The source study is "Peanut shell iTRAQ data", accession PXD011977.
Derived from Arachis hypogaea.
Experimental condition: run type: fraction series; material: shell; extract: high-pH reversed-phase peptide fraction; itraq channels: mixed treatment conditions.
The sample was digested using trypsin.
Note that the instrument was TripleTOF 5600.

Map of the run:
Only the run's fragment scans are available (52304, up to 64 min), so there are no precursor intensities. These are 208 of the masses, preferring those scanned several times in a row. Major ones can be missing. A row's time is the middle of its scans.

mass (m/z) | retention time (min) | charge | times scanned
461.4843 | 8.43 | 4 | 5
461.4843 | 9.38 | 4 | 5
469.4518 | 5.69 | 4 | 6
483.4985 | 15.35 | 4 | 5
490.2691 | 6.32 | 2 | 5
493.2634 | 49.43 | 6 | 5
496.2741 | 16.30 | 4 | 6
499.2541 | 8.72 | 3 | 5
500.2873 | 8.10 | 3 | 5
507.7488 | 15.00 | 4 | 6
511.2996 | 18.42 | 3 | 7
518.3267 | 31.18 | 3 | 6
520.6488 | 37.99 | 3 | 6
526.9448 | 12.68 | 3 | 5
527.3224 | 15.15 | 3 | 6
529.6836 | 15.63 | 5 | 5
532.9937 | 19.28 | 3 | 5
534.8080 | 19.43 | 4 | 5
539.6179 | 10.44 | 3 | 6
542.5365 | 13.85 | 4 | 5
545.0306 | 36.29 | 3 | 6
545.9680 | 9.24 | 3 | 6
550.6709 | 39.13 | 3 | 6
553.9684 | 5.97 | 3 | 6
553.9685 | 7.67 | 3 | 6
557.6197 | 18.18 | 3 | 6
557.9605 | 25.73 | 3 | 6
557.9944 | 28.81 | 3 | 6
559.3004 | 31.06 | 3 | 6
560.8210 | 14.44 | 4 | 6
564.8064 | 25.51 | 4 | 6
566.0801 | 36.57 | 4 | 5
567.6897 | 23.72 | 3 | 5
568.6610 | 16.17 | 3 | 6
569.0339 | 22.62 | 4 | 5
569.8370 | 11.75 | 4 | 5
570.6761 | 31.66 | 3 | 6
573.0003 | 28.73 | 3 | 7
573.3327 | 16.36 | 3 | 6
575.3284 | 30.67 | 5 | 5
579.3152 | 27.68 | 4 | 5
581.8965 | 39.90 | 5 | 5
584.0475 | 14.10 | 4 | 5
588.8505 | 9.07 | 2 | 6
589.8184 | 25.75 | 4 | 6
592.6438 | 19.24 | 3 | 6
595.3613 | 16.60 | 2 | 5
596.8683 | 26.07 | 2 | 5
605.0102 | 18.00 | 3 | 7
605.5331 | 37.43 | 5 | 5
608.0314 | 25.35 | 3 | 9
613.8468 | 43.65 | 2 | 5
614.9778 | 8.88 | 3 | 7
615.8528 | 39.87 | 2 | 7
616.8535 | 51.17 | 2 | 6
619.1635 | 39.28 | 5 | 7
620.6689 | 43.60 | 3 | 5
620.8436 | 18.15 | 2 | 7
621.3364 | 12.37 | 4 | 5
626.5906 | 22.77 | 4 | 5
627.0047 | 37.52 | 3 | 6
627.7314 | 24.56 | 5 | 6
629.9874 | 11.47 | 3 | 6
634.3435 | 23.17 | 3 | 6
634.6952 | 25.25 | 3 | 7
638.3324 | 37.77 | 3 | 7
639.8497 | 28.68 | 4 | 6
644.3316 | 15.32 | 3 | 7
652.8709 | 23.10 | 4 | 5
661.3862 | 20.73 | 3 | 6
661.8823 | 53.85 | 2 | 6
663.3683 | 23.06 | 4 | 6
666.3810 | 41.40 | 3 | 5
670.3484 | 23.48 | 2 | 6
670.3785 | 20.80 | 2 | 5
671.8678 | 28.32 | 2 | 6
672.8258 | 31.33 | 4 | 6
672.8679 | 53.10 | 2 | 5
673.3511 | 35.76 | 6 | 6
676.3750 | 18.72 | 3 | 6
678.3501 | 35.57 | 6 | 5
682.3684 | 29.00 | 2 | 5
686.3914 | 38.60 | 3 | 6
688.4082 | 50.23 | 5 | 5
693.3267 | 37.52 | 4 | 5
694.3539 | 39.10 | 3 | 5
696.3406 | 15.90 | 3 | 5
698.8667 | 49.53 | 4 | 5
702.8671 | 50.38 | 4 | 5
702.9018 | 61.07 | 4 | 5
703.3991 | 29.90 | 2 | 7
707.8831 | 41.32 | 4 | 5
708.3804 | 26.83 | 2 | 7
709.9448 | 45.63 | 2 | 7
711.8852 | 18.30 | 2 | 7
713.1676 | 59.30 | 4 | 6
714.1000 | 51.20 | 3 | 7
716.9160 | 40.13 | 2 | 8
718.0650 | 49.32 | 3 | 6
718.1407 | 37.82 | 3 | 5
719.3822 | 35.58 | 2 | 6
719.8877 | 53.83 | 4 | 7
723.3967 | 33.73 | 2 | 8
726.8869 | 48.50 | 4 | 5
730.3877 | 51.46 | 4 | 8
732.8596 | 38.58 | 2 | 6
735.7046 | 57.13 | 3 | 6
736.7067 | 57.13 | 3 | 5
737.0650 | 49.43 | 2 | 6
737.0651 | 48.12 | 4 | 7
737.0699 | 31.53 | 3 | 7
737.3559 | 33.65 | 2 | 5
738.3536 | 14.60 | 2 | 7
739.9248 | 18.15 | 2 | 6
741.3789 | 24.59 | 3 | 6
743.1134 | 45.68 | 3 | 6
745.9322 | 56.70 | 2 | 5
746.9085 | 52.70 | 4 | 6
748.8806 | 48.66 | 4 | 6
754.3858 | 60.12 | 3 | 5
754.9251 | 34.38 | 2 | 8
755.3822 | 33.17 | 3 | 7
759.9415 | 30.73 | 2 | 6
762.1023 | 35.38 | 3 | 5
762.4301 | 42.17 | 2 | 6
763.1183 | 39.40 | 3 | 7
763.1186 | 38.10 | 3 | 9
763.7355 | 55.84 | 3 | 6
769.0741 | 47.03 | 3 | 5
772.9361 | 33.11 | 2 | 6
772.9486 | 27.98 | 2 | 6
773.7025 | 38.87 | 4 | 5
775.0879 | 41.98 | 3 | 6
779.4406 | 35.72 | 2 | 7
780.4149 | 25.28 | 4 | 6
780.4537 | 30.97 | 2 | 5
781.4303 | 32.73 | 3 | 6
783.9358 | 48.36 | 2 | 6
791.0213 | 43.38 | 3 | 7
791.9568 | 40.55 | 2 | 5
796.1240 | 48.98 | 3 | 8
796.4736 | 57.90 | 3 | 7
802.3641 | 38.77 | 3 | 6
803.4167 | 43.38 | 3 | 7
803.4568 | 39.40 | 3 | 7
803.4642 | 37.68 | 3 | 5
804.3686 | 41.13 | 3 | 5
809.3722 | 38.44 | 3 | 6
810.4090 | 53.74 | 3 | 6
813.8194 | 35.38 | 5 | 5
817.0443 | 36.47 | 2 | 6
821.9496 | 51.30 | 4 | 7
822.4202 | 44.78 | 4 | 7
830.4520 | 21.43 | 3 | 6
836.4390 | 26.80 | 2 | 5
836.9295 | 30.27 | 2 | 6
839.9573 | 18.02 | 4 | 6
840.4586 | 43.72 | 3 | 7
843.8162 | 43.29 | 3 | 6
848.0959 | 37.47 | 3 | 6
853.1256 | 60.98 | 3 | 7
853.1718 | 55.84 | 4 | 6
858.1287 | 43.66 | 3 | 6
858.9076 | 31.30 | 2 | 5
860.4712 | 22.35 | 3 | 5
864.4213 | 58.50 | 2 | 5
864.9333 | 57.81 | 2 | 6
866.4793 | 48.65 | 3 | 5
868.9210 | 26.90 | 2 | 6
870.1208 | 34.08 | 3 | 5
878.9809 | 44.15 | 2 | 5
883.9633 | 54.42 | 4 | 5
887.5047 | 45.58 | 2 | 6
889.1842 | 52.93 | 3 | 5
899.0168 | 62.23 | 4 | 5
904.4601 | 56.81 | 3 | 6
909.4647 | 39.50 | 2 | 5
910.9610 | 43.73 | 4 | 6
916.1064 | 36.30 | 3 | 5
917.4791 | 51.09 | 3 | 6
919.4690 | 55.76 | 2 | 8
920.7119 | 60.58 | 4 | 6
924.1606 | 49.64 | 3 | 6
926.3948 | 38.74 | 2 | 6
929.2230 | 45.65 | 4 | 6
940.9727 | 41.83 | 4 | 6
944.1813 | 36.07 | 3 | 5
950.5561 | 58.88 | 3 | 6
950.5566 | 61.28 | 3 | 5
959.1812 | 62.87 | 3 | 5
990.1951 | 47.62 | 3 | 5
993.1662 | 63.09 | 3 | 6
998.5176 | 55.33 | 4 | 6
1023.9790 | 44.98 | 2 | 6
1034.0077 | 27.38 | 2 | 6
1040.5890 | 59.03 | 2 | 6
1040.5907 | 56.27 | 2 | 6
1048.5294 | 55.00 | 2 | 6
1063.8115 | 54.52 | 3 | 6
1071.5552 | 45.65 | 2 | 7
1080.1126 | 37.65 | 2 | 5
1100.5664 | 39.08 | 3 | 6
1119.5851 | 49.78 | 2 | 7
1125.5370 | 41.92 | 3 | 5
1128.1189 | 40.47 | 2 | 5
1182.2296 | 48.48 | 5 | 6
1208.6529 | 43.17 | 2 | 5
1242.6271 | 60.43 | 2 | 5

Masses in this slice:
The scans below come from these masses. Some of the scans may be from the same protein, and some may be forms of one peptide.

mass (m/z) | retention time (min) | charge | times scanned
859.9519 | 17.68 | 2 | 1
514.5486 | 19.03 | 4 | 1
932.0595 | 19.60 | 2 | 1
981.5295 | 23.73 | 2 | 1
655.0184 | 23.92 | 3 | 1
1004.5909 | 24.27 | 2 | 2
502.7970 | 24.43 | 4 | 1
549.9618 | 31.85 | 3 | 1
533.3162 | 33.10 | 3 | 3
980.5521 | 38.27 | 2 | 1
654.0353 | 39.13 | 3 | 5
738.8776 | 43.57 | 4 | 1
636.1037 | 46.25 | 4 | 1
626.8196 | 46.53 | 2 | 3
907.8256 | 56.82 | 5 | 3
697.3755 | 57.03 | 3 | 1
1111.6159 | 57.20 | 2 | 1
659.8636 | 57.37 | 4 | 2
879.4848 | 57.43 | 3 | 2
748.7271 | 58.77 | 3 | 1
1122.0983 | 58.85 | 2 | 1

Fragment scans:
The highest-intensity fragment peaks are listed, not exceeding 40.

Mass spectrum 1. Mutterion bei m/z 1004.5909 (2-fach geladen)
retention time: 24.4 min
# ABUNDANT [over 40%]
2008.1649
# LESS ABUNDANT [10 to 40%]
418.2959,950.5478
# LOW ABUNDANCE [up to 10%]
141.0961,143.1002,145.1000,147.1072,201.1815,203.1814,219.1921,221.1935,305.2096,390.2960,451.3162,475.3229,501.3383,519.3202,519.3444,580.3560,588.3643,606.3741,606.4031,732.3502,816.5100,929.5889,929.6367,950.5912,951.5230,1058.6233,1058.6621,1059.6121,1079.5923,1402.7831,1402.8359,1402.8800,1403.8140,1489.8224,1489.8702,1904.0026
Likeliest peptide: [+304.2054]-ITSPLLEPSSVEK[+304.2054], very strong
From: Proteasome alpha-type subunits domain-containing protein (Ahy_B09g099764, A0A444XVQ8)
Explained peaks: 305.2096: cleaved tag | 390.2960: a1 | 418.2959: b1 | 451.3162: y1 | 501.3383: b2-H2O | 519.3444: b2 | 580.3560: y2 | 588.3643: b3-H2O | 606.3741: b3 | 816.5100: b5 | 929.5889: b6 | 950.5478: y6 | 1058.6233: b7 | 1079.5923: y7 | 1402.7831: y10 | 1489.8224: y11 | 2008.1649: parent

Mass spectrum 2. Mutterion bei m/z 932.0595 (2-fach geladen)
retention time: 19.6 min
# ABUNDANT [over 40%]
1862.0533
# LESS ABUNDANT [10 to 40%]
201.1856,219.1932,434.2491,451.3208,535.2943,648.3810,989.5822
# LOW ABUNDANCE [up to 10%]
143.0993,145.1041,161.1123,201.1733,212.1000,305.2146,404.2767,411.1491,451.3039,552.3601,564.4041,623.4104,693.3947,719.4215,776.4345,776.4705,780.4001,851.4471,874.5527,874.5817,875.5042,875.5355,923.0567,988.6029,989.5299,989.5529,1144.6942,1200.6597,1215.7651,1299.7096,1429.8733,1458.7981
Likeliest peptide: [+304.2054]-ETLAGVNPNVIK[+304.2054], very strong
From: Lipoxygenase (Ahy_B08g094358, A0A444Y8X9)
Explained peaks: 434.2491: b1 | 451.3208: y1 | 535.2943: b2 | 564.4041: y2 | 648.3810: b3 | 719.4215: b4 | 776.4345: b5 | 874.5527: y5 | 875.5042: b6 | 923.0567: parent-H2O++ | 988.6029: y6 | 989.5529: b7 | 1144.6942: y8 | 1200.6597: b9 | 1299.7096: b10 | 1429.8733: y11

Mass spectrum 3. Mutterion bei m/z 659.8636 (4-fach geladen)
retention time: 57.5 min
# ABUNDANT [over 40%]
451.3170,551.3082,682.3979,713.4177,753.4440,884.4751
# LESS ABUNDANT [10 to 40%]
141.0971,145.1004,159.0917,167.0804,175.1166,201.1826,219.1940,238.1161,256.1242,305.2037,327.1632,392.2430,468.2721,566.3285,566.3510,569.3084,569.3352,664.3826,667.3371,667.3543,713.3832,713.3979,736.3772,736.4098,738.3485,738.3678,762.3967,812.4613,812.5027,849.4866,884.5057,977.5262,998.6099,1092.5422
Likeliest peptide: [+304.2054]-YTIAMLSDPSAALSVVFDK[+304.2054], strong
From: Glyoxylate/succinic semialdehyde reductase (Ahy_A02g009788, A0A445EID0)
Explained peaks: 327.1632: internal-PSAA | 451.3170: y1 | 468.2721: b1 | 551.3082: b2-H2O | 566.3510: y2 | 682.3979: b3 | 713.4177: y3 | 753.4440: b4 | 884.4751: b5

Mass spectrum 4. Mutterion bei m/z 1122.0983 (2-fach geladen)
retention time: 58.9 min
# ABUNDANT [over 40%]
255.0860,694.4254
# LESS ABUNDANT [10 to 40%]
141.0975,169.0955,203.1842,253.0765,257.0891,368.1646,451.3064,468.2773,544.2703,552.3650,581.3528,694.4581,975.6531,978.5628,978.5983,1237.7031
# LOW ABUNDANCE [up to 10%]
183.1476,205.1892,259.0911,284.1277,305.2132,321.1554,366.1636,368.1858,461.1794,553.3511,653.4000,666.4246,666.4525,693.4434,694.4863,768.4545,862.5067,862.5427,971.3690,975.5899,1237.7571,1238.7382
Likeliest peptide: [+304.2054]-YLLPALFDPATSAC[+57.0215]STLV, weak
From: Protein EXORDIUM (Ahy_A07g033495, A0A445C9I2), if the peptide is right
Explained peaks: 305.2132: cleaved tag | 468.2773: b1 | 581.3528: b2 | 666.4525: a3 | 862.5427: b5 | 1237.7031: b8

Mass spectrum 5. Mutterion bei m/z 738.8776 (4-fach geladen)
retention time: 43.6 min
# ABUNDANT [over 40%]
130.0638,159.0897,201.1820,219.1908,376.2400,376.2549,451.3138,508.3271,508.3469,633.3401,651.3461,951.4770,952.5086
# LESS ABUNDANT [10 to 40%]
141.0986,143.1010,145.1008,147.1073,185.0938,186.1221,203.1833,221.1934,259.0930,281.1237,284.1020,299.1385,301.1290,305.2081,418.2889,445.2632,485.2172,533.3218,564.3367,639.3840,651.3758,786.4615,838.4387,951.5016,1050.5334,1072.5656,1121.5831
Likeliest peptide: [+304.2054]-ASTSWNVAPSNWQFGQTFMGK[+304.2054], very strong
From: Expansin (Ahy_B02g060721, A0A445AJB7)
Explained peaks: 159.0897: W immonium | 376.2549: b1 | 445.2632: b2-H2O | 451.3138: y1 | 485.2172: internal-PSNW | 508.3469: y2 | 564.3367: b3 | 633.3401: b4-H2O | 639.3840: y3 | 786.4615: y4 | 951.4770: b6 | 1050.5334: b7 | 1072.5656: y7 | 1121.5831: b8

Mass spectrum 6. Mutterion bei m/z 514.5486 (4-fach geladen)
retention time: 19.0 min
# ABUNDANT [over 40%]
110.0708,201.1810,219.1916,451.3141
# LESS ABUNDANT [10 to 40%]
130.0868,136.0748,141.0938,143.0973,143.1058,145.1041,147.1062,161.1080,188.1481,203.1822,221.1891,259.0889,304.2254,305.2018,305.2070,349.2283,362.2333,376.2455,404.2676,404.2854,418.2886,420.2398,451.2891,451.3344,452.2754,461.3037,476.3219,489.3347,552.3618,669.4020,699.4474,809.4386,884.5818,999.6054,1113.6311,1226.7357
Likeliest peptide: not identified

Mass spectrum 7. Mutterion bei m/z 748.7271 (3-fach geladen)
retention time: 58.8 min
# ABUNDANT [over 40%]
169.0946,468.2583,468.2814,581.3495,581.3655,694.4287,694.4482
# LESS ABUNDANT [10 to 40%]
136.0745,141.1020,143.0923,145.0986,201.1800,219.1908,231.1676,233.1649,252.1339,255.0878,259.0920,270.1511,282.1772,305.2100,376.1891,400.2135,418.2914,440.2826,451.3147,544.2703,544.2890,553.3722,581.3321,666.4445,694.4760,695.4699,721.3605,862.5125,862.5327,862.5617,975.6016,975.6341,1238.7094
Likeliest peptide: [+304.2054]-YLLPALFDPATSAC[+57.0215]STLV with an M+1 precursor, moderate
From: Protein EXORDIUM (Ahy_A07g033495, A0A445C9I2), if the peptide is right
Explained peaks: 136.0745: Y immonium | 231.1676: y2 | 376.1891: internal-LFD | 440.2826: a1 | 468.2814: b1 | 553.3722: a2 | 581.3655: b2 | 666.4445: a3 | 694.4482: b3 | 862.5327: b5 | 975.6341: b6

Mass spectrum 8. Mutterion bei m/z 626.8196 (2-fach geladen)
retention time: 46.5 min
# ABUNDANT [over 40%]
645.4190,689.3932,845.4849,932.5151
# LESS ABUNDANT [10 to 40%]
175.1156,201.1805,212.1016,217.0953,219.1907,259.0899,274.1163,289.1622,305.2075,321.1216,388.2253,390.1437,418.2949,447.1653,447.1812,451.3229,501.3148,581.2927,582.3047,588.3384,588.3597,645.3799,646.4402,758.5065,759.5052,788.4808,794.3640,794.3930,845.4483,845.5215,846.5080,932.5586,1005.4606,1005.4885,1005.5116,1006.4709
Likeliest peptide: [+42.0106]-MFSGVTSLVNR, very strong
From: Lipoxygenase (Ahy_B08g094358, A0A444Y8X9)
Explained peaks: 175.1156: y1 | 289.1622: y2 | 321.1216: b2 | 388.2253: y3 | 390.1437: b3-H2O | 447.1653: b4-H2O | 501.3148: y4 | 588.3384: y5 | 689.3932: y6 | 845.4849: y8 | 932.5151: y9

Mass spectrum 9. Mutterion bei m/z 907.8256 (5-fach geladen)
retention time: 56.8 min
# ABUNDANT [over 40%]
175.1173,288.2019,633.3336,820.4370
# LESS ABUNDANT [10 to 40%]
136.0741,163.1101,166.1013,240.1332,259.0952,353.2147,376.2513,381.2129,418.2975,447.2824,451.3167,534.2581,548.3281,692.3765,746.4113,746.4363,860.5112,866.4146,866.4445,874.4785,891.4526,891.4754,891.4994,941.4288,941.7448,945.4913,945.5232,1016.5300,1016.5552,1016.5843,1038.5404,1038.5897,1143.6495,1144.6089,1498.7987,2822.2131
Likeliest peptide: no reliable match

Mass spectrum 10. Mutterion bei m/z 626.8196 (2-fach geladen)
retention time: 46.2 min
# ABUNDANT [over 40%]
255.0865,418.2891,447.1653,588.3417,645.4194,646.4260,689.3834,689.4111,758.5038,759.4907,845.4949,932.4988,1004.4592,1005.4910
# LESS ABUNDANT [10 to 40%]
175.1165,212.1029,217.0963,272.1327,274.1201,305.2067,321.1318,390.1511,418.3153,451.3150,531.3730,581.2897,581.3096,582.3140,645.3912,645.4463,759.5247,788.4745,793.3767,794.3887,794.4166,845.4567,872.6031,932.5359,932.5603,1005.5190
Same precursor as scan 8 and at about the same time. Recurring here: that scan's y1, y5, y6, y8 and y9.
Likeliest peptide: [+42.0106]-MFSGVTSLVNR, very strong
From: Lipoxygenase (Ahy_B08g094358, A0A444Y8X9)
Explained peaks: 175.1165: y1 | 272.1327: y2-NH3 | 321.1318: b2 | 390.1511: b3-H2O | 447.1653: b4-H2O | 588.3417: y5 | 689.3834: y6 | 788.4745: y7 | 845.4949: y8 | 932.4988: y9

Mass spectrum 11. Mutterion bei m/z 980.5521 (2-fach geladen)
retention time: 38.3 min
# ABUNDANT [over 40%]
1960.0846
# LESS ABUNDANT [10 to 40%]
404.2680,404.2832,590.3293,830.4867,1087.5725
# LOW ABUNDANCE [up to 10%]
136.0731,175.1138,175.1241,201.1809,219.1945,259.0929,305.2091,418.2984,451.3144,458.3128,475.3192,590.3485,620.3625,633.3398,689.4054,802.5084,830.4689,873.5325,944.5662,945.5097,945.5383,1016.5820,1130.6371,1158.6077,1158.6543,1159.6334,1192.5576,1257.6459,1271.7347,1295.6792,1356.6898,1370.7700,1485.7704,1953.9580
Likeliest peptide: [+304.2054]-VADVIAAAN[+0.9840]TAAEVALR, strong
From: ERBB-3 BINDING PROTEIN 1 (Ahy_A02g006661, A0A445AKL9)
Explained peaks: 404.2832: b1 | 458.3128: y4 | 475.3192: b2 | 590.3485: b3 | 689.4054: b4 | 802.5084: b5 | 830.4689: y8 | 873.5325: b6 | 944.5662: b7 | 945.5097: y9 | 1087.5725: y11 | 1130.6371: b9 | 1158.6077: y12 | 1370.7700: y14 | 1485.7704: y15

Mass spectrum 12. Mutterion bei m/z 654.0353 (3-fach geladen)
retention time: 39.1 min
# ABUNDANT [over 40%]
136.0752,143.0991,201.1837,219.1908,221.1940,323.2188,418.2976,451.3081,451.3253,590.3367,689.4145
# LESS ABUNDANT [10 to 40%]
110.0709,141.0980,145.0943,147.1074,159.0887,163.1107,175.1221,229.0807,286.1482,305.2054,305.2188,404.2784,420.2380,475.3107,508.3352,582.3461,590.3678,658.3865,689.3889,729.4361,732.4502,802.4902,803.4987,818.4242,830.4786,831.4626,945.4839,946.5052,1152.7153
Same neutral mass as scan 11, at another charge. Shared peaks include scan 11's b1, b2, b3, b4, b5 and y8.
Likeliest peptide: [+304.2054]-VADVIAAAN[+0.9840]TAAEVALR, strong
From: ERBB-3 BINDING PROTEIN 1 (Ahy_A02g006661, A0A445AKL9)
Explained peaks: 175.1221: y1 | 404.2784: b1 | 475.3107: b2 | 590.3367: b3 | 658.3865: y6 | 689.4145: b4 | 729.4361: y7 | 802.4902: b5 | 830.4786: y8 | 945.4839: y9

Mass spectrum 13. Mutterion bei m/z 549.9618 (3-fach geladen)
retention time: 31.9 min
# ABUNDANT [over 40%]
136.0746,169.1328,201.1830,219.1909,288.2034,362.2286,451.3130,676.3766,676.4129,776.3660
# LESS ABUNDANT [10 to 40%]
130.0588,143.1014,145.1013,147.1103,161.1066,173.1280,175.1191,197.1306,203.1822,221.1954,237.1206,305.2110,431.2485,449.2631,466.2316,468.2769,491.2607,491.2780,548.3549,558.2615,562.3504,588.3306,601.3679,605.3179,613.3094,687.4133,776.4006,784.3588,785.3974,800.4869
Likeliest peptide: [+304.2054]-GSLNPVYFGFSR, strong
From: Prenylcysteine lyase domain-containing protein (Ahy_B08g089278, A0A444XXA4)
Explained peaks: 136.0746: Y immonium | 175.1191: y1 | 305.2110: cleaved tag | 362.2286: b1 | 431.2485: b2-H2O | 449.2631: b2 | 466.2316: y4 | 562.3504: b3 | 613.3094: y5 | 676.3766: b4 | 776.3660: y6

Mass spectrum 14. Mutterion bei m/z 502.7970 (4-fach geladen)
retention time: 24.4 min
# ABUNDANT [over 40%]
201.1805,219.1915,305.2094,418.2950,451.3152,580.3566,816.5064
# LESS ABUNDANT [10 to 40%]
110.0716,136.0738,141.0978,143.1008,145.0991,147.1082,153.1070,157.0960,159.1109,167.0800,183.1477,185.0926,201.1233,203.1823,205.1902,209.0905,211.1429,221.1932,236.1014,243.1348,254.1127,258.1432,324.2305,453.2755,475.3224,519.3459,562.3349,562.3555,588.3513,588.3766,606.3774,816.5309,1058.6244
Same neutral mass as scan 1, in a different charge state and at about the same time. The peaks in common include that scan's b1, b2, b3, b5, b7, y1 and y2.
Likeliest peptide: [+304.2054]-ITSPLLEPSSVEK[+304.2054], very strong
From: Proteasome alpha-type subunits domain-containing protein (Ahy_B09g099764, A0A444XVQ8)
Explained peaks: 305.2094: cleaved tag | 418.2950: b1 | 451.3152: y1 | 519.3459: b2 | 562.3555: y2-H2O | 580.3566: y2 | 606.3774: b3 | 816.5064: b5 | 1058.6244: b7

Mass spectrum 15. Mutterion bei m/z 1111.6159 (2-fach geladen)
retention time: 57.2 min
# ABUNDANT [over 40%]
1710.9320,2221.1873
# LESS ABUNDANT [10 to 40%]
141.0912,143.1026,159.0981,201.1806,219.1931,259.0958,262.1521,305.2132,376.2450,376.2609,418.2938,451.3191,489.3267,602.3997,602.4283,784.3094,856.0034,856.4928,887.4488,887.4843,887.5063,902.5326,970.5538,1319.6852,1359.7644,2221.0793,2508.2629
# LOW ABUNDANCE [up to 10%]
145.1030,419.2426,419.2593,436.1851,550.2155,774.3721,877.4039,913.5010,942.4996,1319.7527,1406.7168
Likeliest peptide: [+304.2054]-ALINADGIIEQTFLWGR with an M+1 precursor, weak
From: Lipoxygenase (Ahy_B08g094358, A0A444Y8X9), if the peptide is right
Explained peaks: 376.2450: b1 | 489.3267: b2 | 602.4283: b3 | 902.5326: b6 | 942.4996: b7-NH3 | 1319.6852: y11 | 2221.1873: parent

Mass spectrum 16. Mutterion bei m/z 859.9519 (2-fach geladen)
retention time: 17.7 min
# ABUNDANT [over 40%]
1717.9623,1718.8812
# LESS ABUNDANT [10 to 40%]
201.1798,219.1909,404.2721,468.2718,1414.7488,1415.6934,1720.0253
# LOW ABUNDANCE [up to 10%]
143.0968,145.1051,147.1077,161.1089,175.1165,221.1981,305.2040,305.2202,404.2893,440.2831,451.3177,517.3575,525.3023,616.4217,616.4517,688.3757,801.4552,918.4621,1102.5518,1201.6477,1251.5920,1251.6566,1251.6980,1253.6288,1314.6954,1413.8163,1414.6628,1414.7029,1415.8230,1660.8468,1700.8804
Likeliest peptide: [+304.2054]-YGYLSTENAAAVR, strong
From: Acyl-coenzyme A oxidase (Ahy_A03g015158, A0A445DZS7)
Explained peaks: 175.1165: y1 | 440.2831: a1 | 468.2718: b1 | 525.3023: b2 | 801.4552: b4 | 918.4621: y9 | 1251.6566: y12

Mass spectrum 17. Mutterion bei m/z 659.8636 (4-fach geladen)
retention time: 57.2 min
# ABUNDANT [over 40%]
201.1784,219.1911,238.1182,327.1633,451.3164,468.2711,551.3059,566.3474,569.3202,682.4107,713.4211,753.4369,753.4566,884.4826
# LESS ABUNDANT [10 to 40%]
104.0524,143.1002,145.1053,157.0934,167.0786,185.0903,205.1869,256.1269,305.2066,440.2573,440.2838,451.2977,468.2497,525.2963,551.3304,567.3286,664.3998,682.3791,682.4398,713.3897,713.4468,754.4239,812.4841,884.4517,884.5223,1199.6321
The same precursor as scan 3 and at about the same time. Shared peaks include scan 3's b1, b3, b4, b5, y1, y2 and y3.
Likeliest peptide: [+304.2054]-YTIAMLSDPSAALSVVFDK[+304.2054], very strong
From: Glyoxylate/succinic semialdehyde reductase (Ahy_A02g009788, A0A445EID0)
Explained peaks: 104.0524: M immonium | 185.0903: internal-PS | 238.1182: internal-PSA-H2O | 256.1269: internal-PSA | 327.1633: internal-PSAA | 440.2838: a1 | 451.3164: y1 | 468.2711: b1 | 551.3059: b2-H2O | 566.3474: y2 | 569.3202: b2 | 664.3998: b3-H2O | 682.4107: b3 | 713.4211: y3 | 753.4369: b4 | 812.4841: y4 | 884.4826: b5 | 1199.6321: b8

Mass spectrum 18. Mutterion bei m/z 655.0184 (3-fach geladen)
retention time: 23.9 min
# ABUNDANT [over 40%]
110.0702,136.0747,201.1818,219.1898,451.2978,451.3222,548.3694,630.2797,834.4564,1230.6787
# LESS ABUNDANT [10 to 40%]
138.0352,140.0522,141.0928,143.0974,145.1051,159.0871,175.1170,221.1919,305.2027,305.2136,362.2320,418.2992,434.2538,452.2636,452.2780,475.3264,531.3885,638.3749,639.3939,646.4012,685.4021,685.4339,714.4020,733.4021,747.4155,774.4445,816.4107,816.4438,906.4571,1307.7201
Likeliest peptide: [+304.2054]-ILDQPGQ[+0.9840]QTIM[+15.9949]LER, very weak / [+304.2054]-ILDQPGQQTIM[+15.9949]LER with an M+1 precursor, very weak
The 1 Da shift has two readings: isotope or deamidation.
From: Mitochondrial glycoprotein (Ahy_B07g087860, A0A444YD64), if the peptide is right
Explained peaks (best match): 175.1170: y1 | 418.2992: b1 | 531.3885: b2 | 646.4012: b3 | 714.4020: y6-CH4SO | 774.4445: b4 | 906.4571: y7

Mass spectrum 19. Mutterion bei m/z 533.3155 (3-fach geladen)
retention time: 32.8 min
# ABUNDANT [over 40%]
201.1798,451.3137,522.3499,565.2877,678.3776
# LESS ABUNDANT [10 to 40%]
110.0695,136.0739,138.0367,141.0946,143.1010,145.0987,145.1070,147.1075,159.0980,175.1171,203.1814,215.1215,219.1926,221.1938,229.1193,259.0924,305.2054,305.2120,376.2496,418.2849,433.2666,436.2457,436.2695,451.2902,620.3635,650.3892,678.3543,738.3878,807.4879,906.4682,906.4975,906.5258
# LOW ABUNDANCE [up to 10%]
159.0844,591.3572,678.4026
Likeliest peptide: [+304.2054]-MEIIDAVAK[+304.2054], very strong
From: THUMP domain-containing protein (Ahy_A05g024750, A0A445D7C4)
Explained peaks: 305.2120: cleaved tag | 436.2457: b1 | 451.3137: y1 | 522.3499: y2 | 565.2877: b2 | 650.3892: a3 | 678.3776: b3 | 807.4879: y5 | 906.4975: b5

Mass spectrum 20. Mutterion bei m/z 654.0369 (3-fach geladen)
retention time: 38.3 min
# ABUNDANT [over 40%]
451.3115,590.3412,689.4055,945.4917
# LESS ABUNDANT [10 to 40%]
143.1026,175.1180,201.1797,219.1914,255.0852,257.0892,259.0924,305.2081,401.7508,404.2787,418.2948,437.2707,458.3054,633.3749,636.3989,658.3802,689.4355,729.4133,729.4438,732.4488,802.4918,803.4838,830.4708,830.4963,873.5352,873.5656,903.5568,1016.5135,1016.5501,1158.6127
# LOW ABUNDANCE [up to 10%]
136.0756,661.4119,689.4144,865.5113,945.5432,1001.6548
Same neutral mass as scan 11, in a different charge state and at about the same time. Recurring here: that scan's b3, b4, b5, b6, y4, y8, y9 and y12.
Likeliest peptide: [+304.2054]-VADVIAAAN[+0.9840]TAAEVALR, very strong
From: ERBB-3 BINDING PROTEIN 1 (Ahy_A02g006661, A0A445AKL9)
Explained peaks: 175.1180: y1 | 305.2081: cleaved tag | 404.2787: b1 | 458.3054: y4 | 590.3412: b3 | 658.3802: y6 | 661.4119: a4 | 689.4144: b4 | 729.4133: y7 | 802.4918: b5 | 830.4708: y8 | 873.5352: b6 | 945.4917: y9 | 1016.5501: y10 | 1158.6127: y12

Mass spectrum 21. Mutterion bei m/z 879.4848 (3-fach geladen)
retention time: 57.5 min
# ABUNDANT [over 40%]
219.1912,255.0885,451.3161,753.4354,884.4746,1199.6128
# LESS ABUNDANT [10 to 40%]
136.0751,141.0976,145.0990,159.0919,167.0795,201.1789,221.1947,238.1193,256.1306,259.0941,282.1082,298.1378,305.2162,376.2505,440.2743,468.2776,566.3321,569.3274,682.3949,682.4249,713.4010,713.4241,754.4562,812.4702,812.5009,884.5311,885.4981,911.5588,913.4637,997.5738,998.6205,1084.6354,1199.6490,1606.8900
Same neutral mass as scan 3, at another charge and at about the same time. The peaks in common include scan 3's b1, b3, b4, b5, y1 and y3.
Likeliest peptide: [+304.2054]-YTIAMLSDPSAALSVVFDK[+304.2054], very strong
From: Glyoxylate/succinic semialdehyde reductase (Ahy_A02g009788, A0A445EID0)
Explained peaks: 136.0751: Y immonium | 440.2743: a1 | 451.3161: y1 | 468.2776: b1 | 569.3274: b2 | 682.3949: b3 | 713.4241: y3 | 753.4354: b4 | 812.4702: y4 | 884.4746: b5 | 911.5588: y5 | 997.5738: b6 | 1199.6128: b8

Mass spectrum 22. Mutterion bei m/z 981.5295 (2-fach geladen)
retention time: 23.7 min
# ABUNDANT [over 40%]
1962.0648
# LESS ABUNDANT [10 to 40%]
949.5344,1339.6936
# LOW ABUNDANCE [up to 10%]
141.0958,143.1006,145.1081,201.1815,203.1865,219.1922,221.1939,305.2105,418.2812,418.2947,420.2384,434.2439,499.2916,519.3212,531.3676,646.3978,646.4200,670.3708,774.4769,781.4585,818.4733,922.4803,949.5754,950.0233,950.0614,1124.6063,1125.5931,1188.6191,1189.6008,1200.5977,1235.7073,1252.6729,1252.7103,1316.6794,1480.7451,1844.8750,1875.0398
Likeliest peptide: [+304.2054]-ILDQPGQQTIM[+15.9949]LER, weak
From: Mitochondrial glycoprotein (Ahy_B07g087860, A0A444YD64), if the peptide is right
Explained peaks: 646.4200: b3 | 774.4769: b4 | 1188.6191: y10 | 1252.6729: y11-CH4SO | 1316.6794: y11

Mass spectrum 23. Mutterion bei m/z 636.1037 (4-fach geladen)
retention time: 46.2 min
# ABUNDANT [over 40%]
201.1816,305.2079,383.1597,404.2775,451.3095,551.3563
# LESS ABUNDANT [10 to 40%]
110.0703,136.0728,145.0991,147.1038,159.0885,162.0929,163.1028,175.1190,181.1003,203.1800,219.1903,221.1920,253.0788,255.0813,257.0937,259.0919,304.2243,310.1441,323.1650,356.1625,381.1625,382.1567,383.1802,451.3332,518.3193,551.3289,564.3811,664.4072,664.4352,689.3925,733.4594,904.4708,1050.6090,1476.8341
Likeliest peptide: [+304.2054]-VFLAGDSAGANIAHFMAIK[+304.2054], strong
From: Alpha/beta hydrolase fold-3 domain-containing protein (Ahy_A07g034258, A0A445CBR0)
Explained peaks: 110.0703: H immonium | 404.2775: b1 | 451.3095: y1 | 551.3563: b2 | 664.4352: b3 | 1050.6090: y6 | 1476.8341: y11

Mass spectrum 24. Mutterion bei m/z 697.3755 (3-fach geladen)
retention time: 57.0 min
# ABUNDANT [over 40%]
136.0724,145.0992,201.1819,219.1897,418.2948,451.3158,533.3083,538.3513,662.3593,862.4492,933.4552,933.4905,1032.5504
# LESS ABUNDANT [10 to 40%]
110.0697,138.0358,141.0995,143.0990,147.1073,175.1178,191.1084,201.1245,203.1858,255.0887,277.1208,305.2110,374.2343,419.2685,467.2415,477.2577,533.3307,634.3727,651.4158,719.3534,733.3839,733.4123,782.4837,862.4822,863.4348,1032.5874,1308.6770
Likeliest peptide: [+304.2054]-IDEAEAVFEMISK[+304.2054], very strong
From: PROP1-like PPR domain-containing protein (Ahy_A06g026902, A0A445CM17)
Explained peaks: 201.1245: internal-IS | 277.1208: internal-FE | 305.2110: cleaved tag | 418.2948: b1 | 451.3158: y1 | 533.3307: b2 | 538.3513: y2 | 634.3727: a3 | 662.3593: b3 | 733.4123: b4 | 782.4837: y4 | 862.4492: b5 | 933.4905: b6 | 1032.5504: b7 | 1308.6770: b9

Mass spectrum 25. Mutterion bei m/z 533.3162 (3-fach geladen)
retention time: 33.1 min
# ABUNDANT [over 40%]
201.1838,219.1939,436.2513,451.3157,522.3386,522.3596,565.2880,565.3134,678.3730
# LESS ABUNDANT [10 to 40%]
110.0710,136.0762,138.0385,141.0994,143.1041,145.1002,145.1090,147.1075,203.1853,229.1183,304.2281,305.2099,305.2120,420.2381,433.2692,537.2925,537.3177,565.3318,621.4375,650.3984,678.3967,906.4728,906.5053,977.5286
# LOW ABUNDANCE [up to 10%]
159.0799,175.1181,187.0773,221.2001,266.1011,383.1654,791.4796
The same precursor as scan 19 and at about the same time. The peaks in common include scan 19's b1, b2, b3, b5, y1 and y2.
Likeliest peptide: [+304.2054]-MEIIDAVAK[+304.2054], very strong
From: THUMP domain-containing protein (Ahy_A05g024750, A0A445D7C4)
Explained peaks: 305.2120: cleaved tag | 436.2513: b1 | 451.3157: y1 | 522.3596: y2 | 537.2925: a2 | 565.2880: b2 | 678.3730: b3 | 791.4796: b4 | 906.5053: b5 | 977.5286: b6

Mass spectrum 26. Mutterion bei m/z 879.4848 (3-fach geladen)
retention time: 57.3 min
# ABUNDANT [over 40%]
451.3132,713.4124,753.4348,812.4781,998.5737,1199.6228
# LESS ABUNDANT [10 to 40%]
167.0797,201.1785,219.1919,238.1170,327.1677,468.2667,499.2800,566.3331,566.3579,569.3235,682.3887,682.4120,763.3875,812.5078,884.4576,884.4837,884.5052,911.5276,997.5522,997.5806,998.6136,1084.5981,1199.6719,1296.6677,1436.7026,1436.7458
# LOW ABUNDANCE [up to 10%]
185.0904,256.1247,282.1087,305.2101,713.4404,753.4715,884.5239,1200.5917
The same precursor as scan 21 and at about the same time. The peaks in common include scan 21's b2, b4, b5, b6, b8, y1, y3 and y4.
Likeliest peptide: [+304.2054]-YTIAMLSDPSAALSVVFDK[+304.2054], very strong
From: Glyoxylate/succinic semialdehyde reductase (Ahy_A02g009788, A0A445EID0)
Explained peaks: 167.0797: internal-PS-H2O | 185.0904: internal-PS | 305.2101: cleaved tag | 327.1677: internal-PSAA | 451.3132: y1 | 468.2667: b1 | 569.3235: b2 | 682.4120: b3 | 713.4124: y3 | 753.4348: b4 | 812.4781: y4 | 884.4837: b5 | 997.5806: b6 | 998.5737: y6 | 1084.5981: b7 | 1199.6228: b8 | 1296.6677: b9 | 1436.7458: b11-H2O

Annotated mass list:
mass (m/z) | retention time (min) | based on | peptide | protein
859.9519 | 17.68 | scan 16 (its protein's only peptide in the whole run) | [+304.2054]-YGYLSTENAAAVR | Acyl-coenzyme A oxidase (A0A445DZS7) (rests on one peptide)
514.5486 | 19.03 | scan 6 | unlabelled | -
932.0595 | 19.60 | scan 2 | [+304.2054]-ETLAGVNPNVIK[+304.2054] | Lipoxygenase (A0A444Y8X9)
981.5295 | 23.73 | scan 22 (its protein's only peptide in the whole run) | [+304.2054]-ILDQPGQQTIM[+15.9949]LER (uncertain) | Mitochondrial glycoprotein (A0A444YD64), if the peptide is right (rests on one peptide)
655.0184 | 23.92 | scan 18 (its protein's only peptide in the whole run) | [+304.2054]-ILDQPGQ[+0.9840]QTIM[+15.9949]LER (only a guess) | Mitochondrial glycoprotein (A0A444YD64), if the peptide is right (rests on one peptide)
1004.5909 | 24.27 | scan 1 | [+304.2054]-ITSPLLEPSSVEK[+304.2054] | Proteasome alpha-type subunits domain-containing protein (A0A444XVQ8)
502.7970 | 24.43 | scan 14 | [+304.2054]-ITSPLLEPSSVEK[+304.2054] | Proteasome alpha-type subunits domain-containing protein (A0A444XVQ8)
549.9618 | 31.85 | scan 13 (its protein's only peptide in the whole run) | [+304.2054]-GSLNPVYFGFSR | Prenylcysteine lyase domain-containing protein (A0A444XXA4) (rests on one peptide)
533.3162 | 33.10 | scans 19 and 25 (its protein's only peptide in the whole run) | [+304.2054]-MEIIDAVAK[+304.2054] | THUMP domain-containing protein (A0A445D7C4) (rests on one peptide)
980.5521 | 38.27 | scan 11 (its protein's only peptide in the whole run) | [+304.2054]-VADVIAAAN[+0.9840]TAAEVALR | ERBB-3 BINDING PROTEIN 1 (A0A445AKL9) (rests on one peptide)
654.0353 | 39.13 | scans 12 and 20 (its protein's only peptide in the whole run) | [+304.2054]-VADVIAAAN[+0.9840]TAAEVALR | ERBB-3 BINDING PROTEIN 1 (A0A445AKL9) (rests on one peptide)
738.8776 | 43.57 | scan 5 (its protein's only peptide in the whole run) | [+304.2054]-ASTSWNVAPSNWQFGQTFMGK[+304.2054] | Expansin (A0A445AJB7) (rests on one peptide)
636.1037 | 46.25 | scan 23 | [+304.2054]-VFLAGDSAGANIAHFMAIK[+304.2054] | Alpha/beta hydrolase fold-3 domain-containing protein (A0A445CBR0)
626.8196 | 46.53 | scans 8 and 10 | [+42.0106]-MFSGVTSLVNR | Lipoxygenase (A0A444Y8X9)
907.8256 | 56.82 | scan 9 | unlabelled | -
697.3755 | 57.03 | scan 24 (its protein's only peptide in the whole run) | [+304.2054]-IDEAEAVFEMISK[+304.2054] | PROP1-like PPR domain-containing protein (A0A445CM17) (rests on one peptide)
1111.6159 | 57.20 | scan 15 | [+304.2054]-ALINADGIIEQTFLWGR with an M+1 precursor (uncertain) | Lipoxygenase (A0A444Y8X9), if the peptide is right
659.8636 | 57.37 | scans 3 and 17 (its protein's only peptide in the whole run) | [+304.2054]-YTIAMLSDPSAALSVVFDK[+304.2054] | Glyoxylate/succinic semialdehyde reductase (A0A445EID0) (rests on one peptide)
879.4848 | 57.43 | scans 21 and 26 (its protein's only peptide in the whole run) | [+304.2054]-YTIAMLSDPSAALSVVFDK[+304.2054] | Glyoxylate/succinic semialdehyde reductase (A0A445EID0) (rests on one peptide)
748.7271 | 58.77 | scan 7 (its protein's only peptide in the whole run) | [+304.2054]-YLLPALFDPATSAC[+57.0215]STLV with an M+1 precursor (uncertain) | Protein EXORDIUM (A0A445C9I2), if the peptide is right (rests on one peptide)
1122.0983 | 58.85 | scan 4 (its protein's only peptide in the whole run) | [+304.2054]-YLLPALFDPATSAC[+57.0215]STLV (uncertain) | Protein EXORDIUM (A0A445C9I2), if the peptide is right (rests on one peptide)

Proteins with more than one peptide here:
- Scans 2, 8 and 10: 2 peptides of Lipoxygenase (Ahy_B08g094358, A0A444Y8X9). These scans cover residues 1-11 and 372-383 of its 863 residues. Scan 15 may belong here too.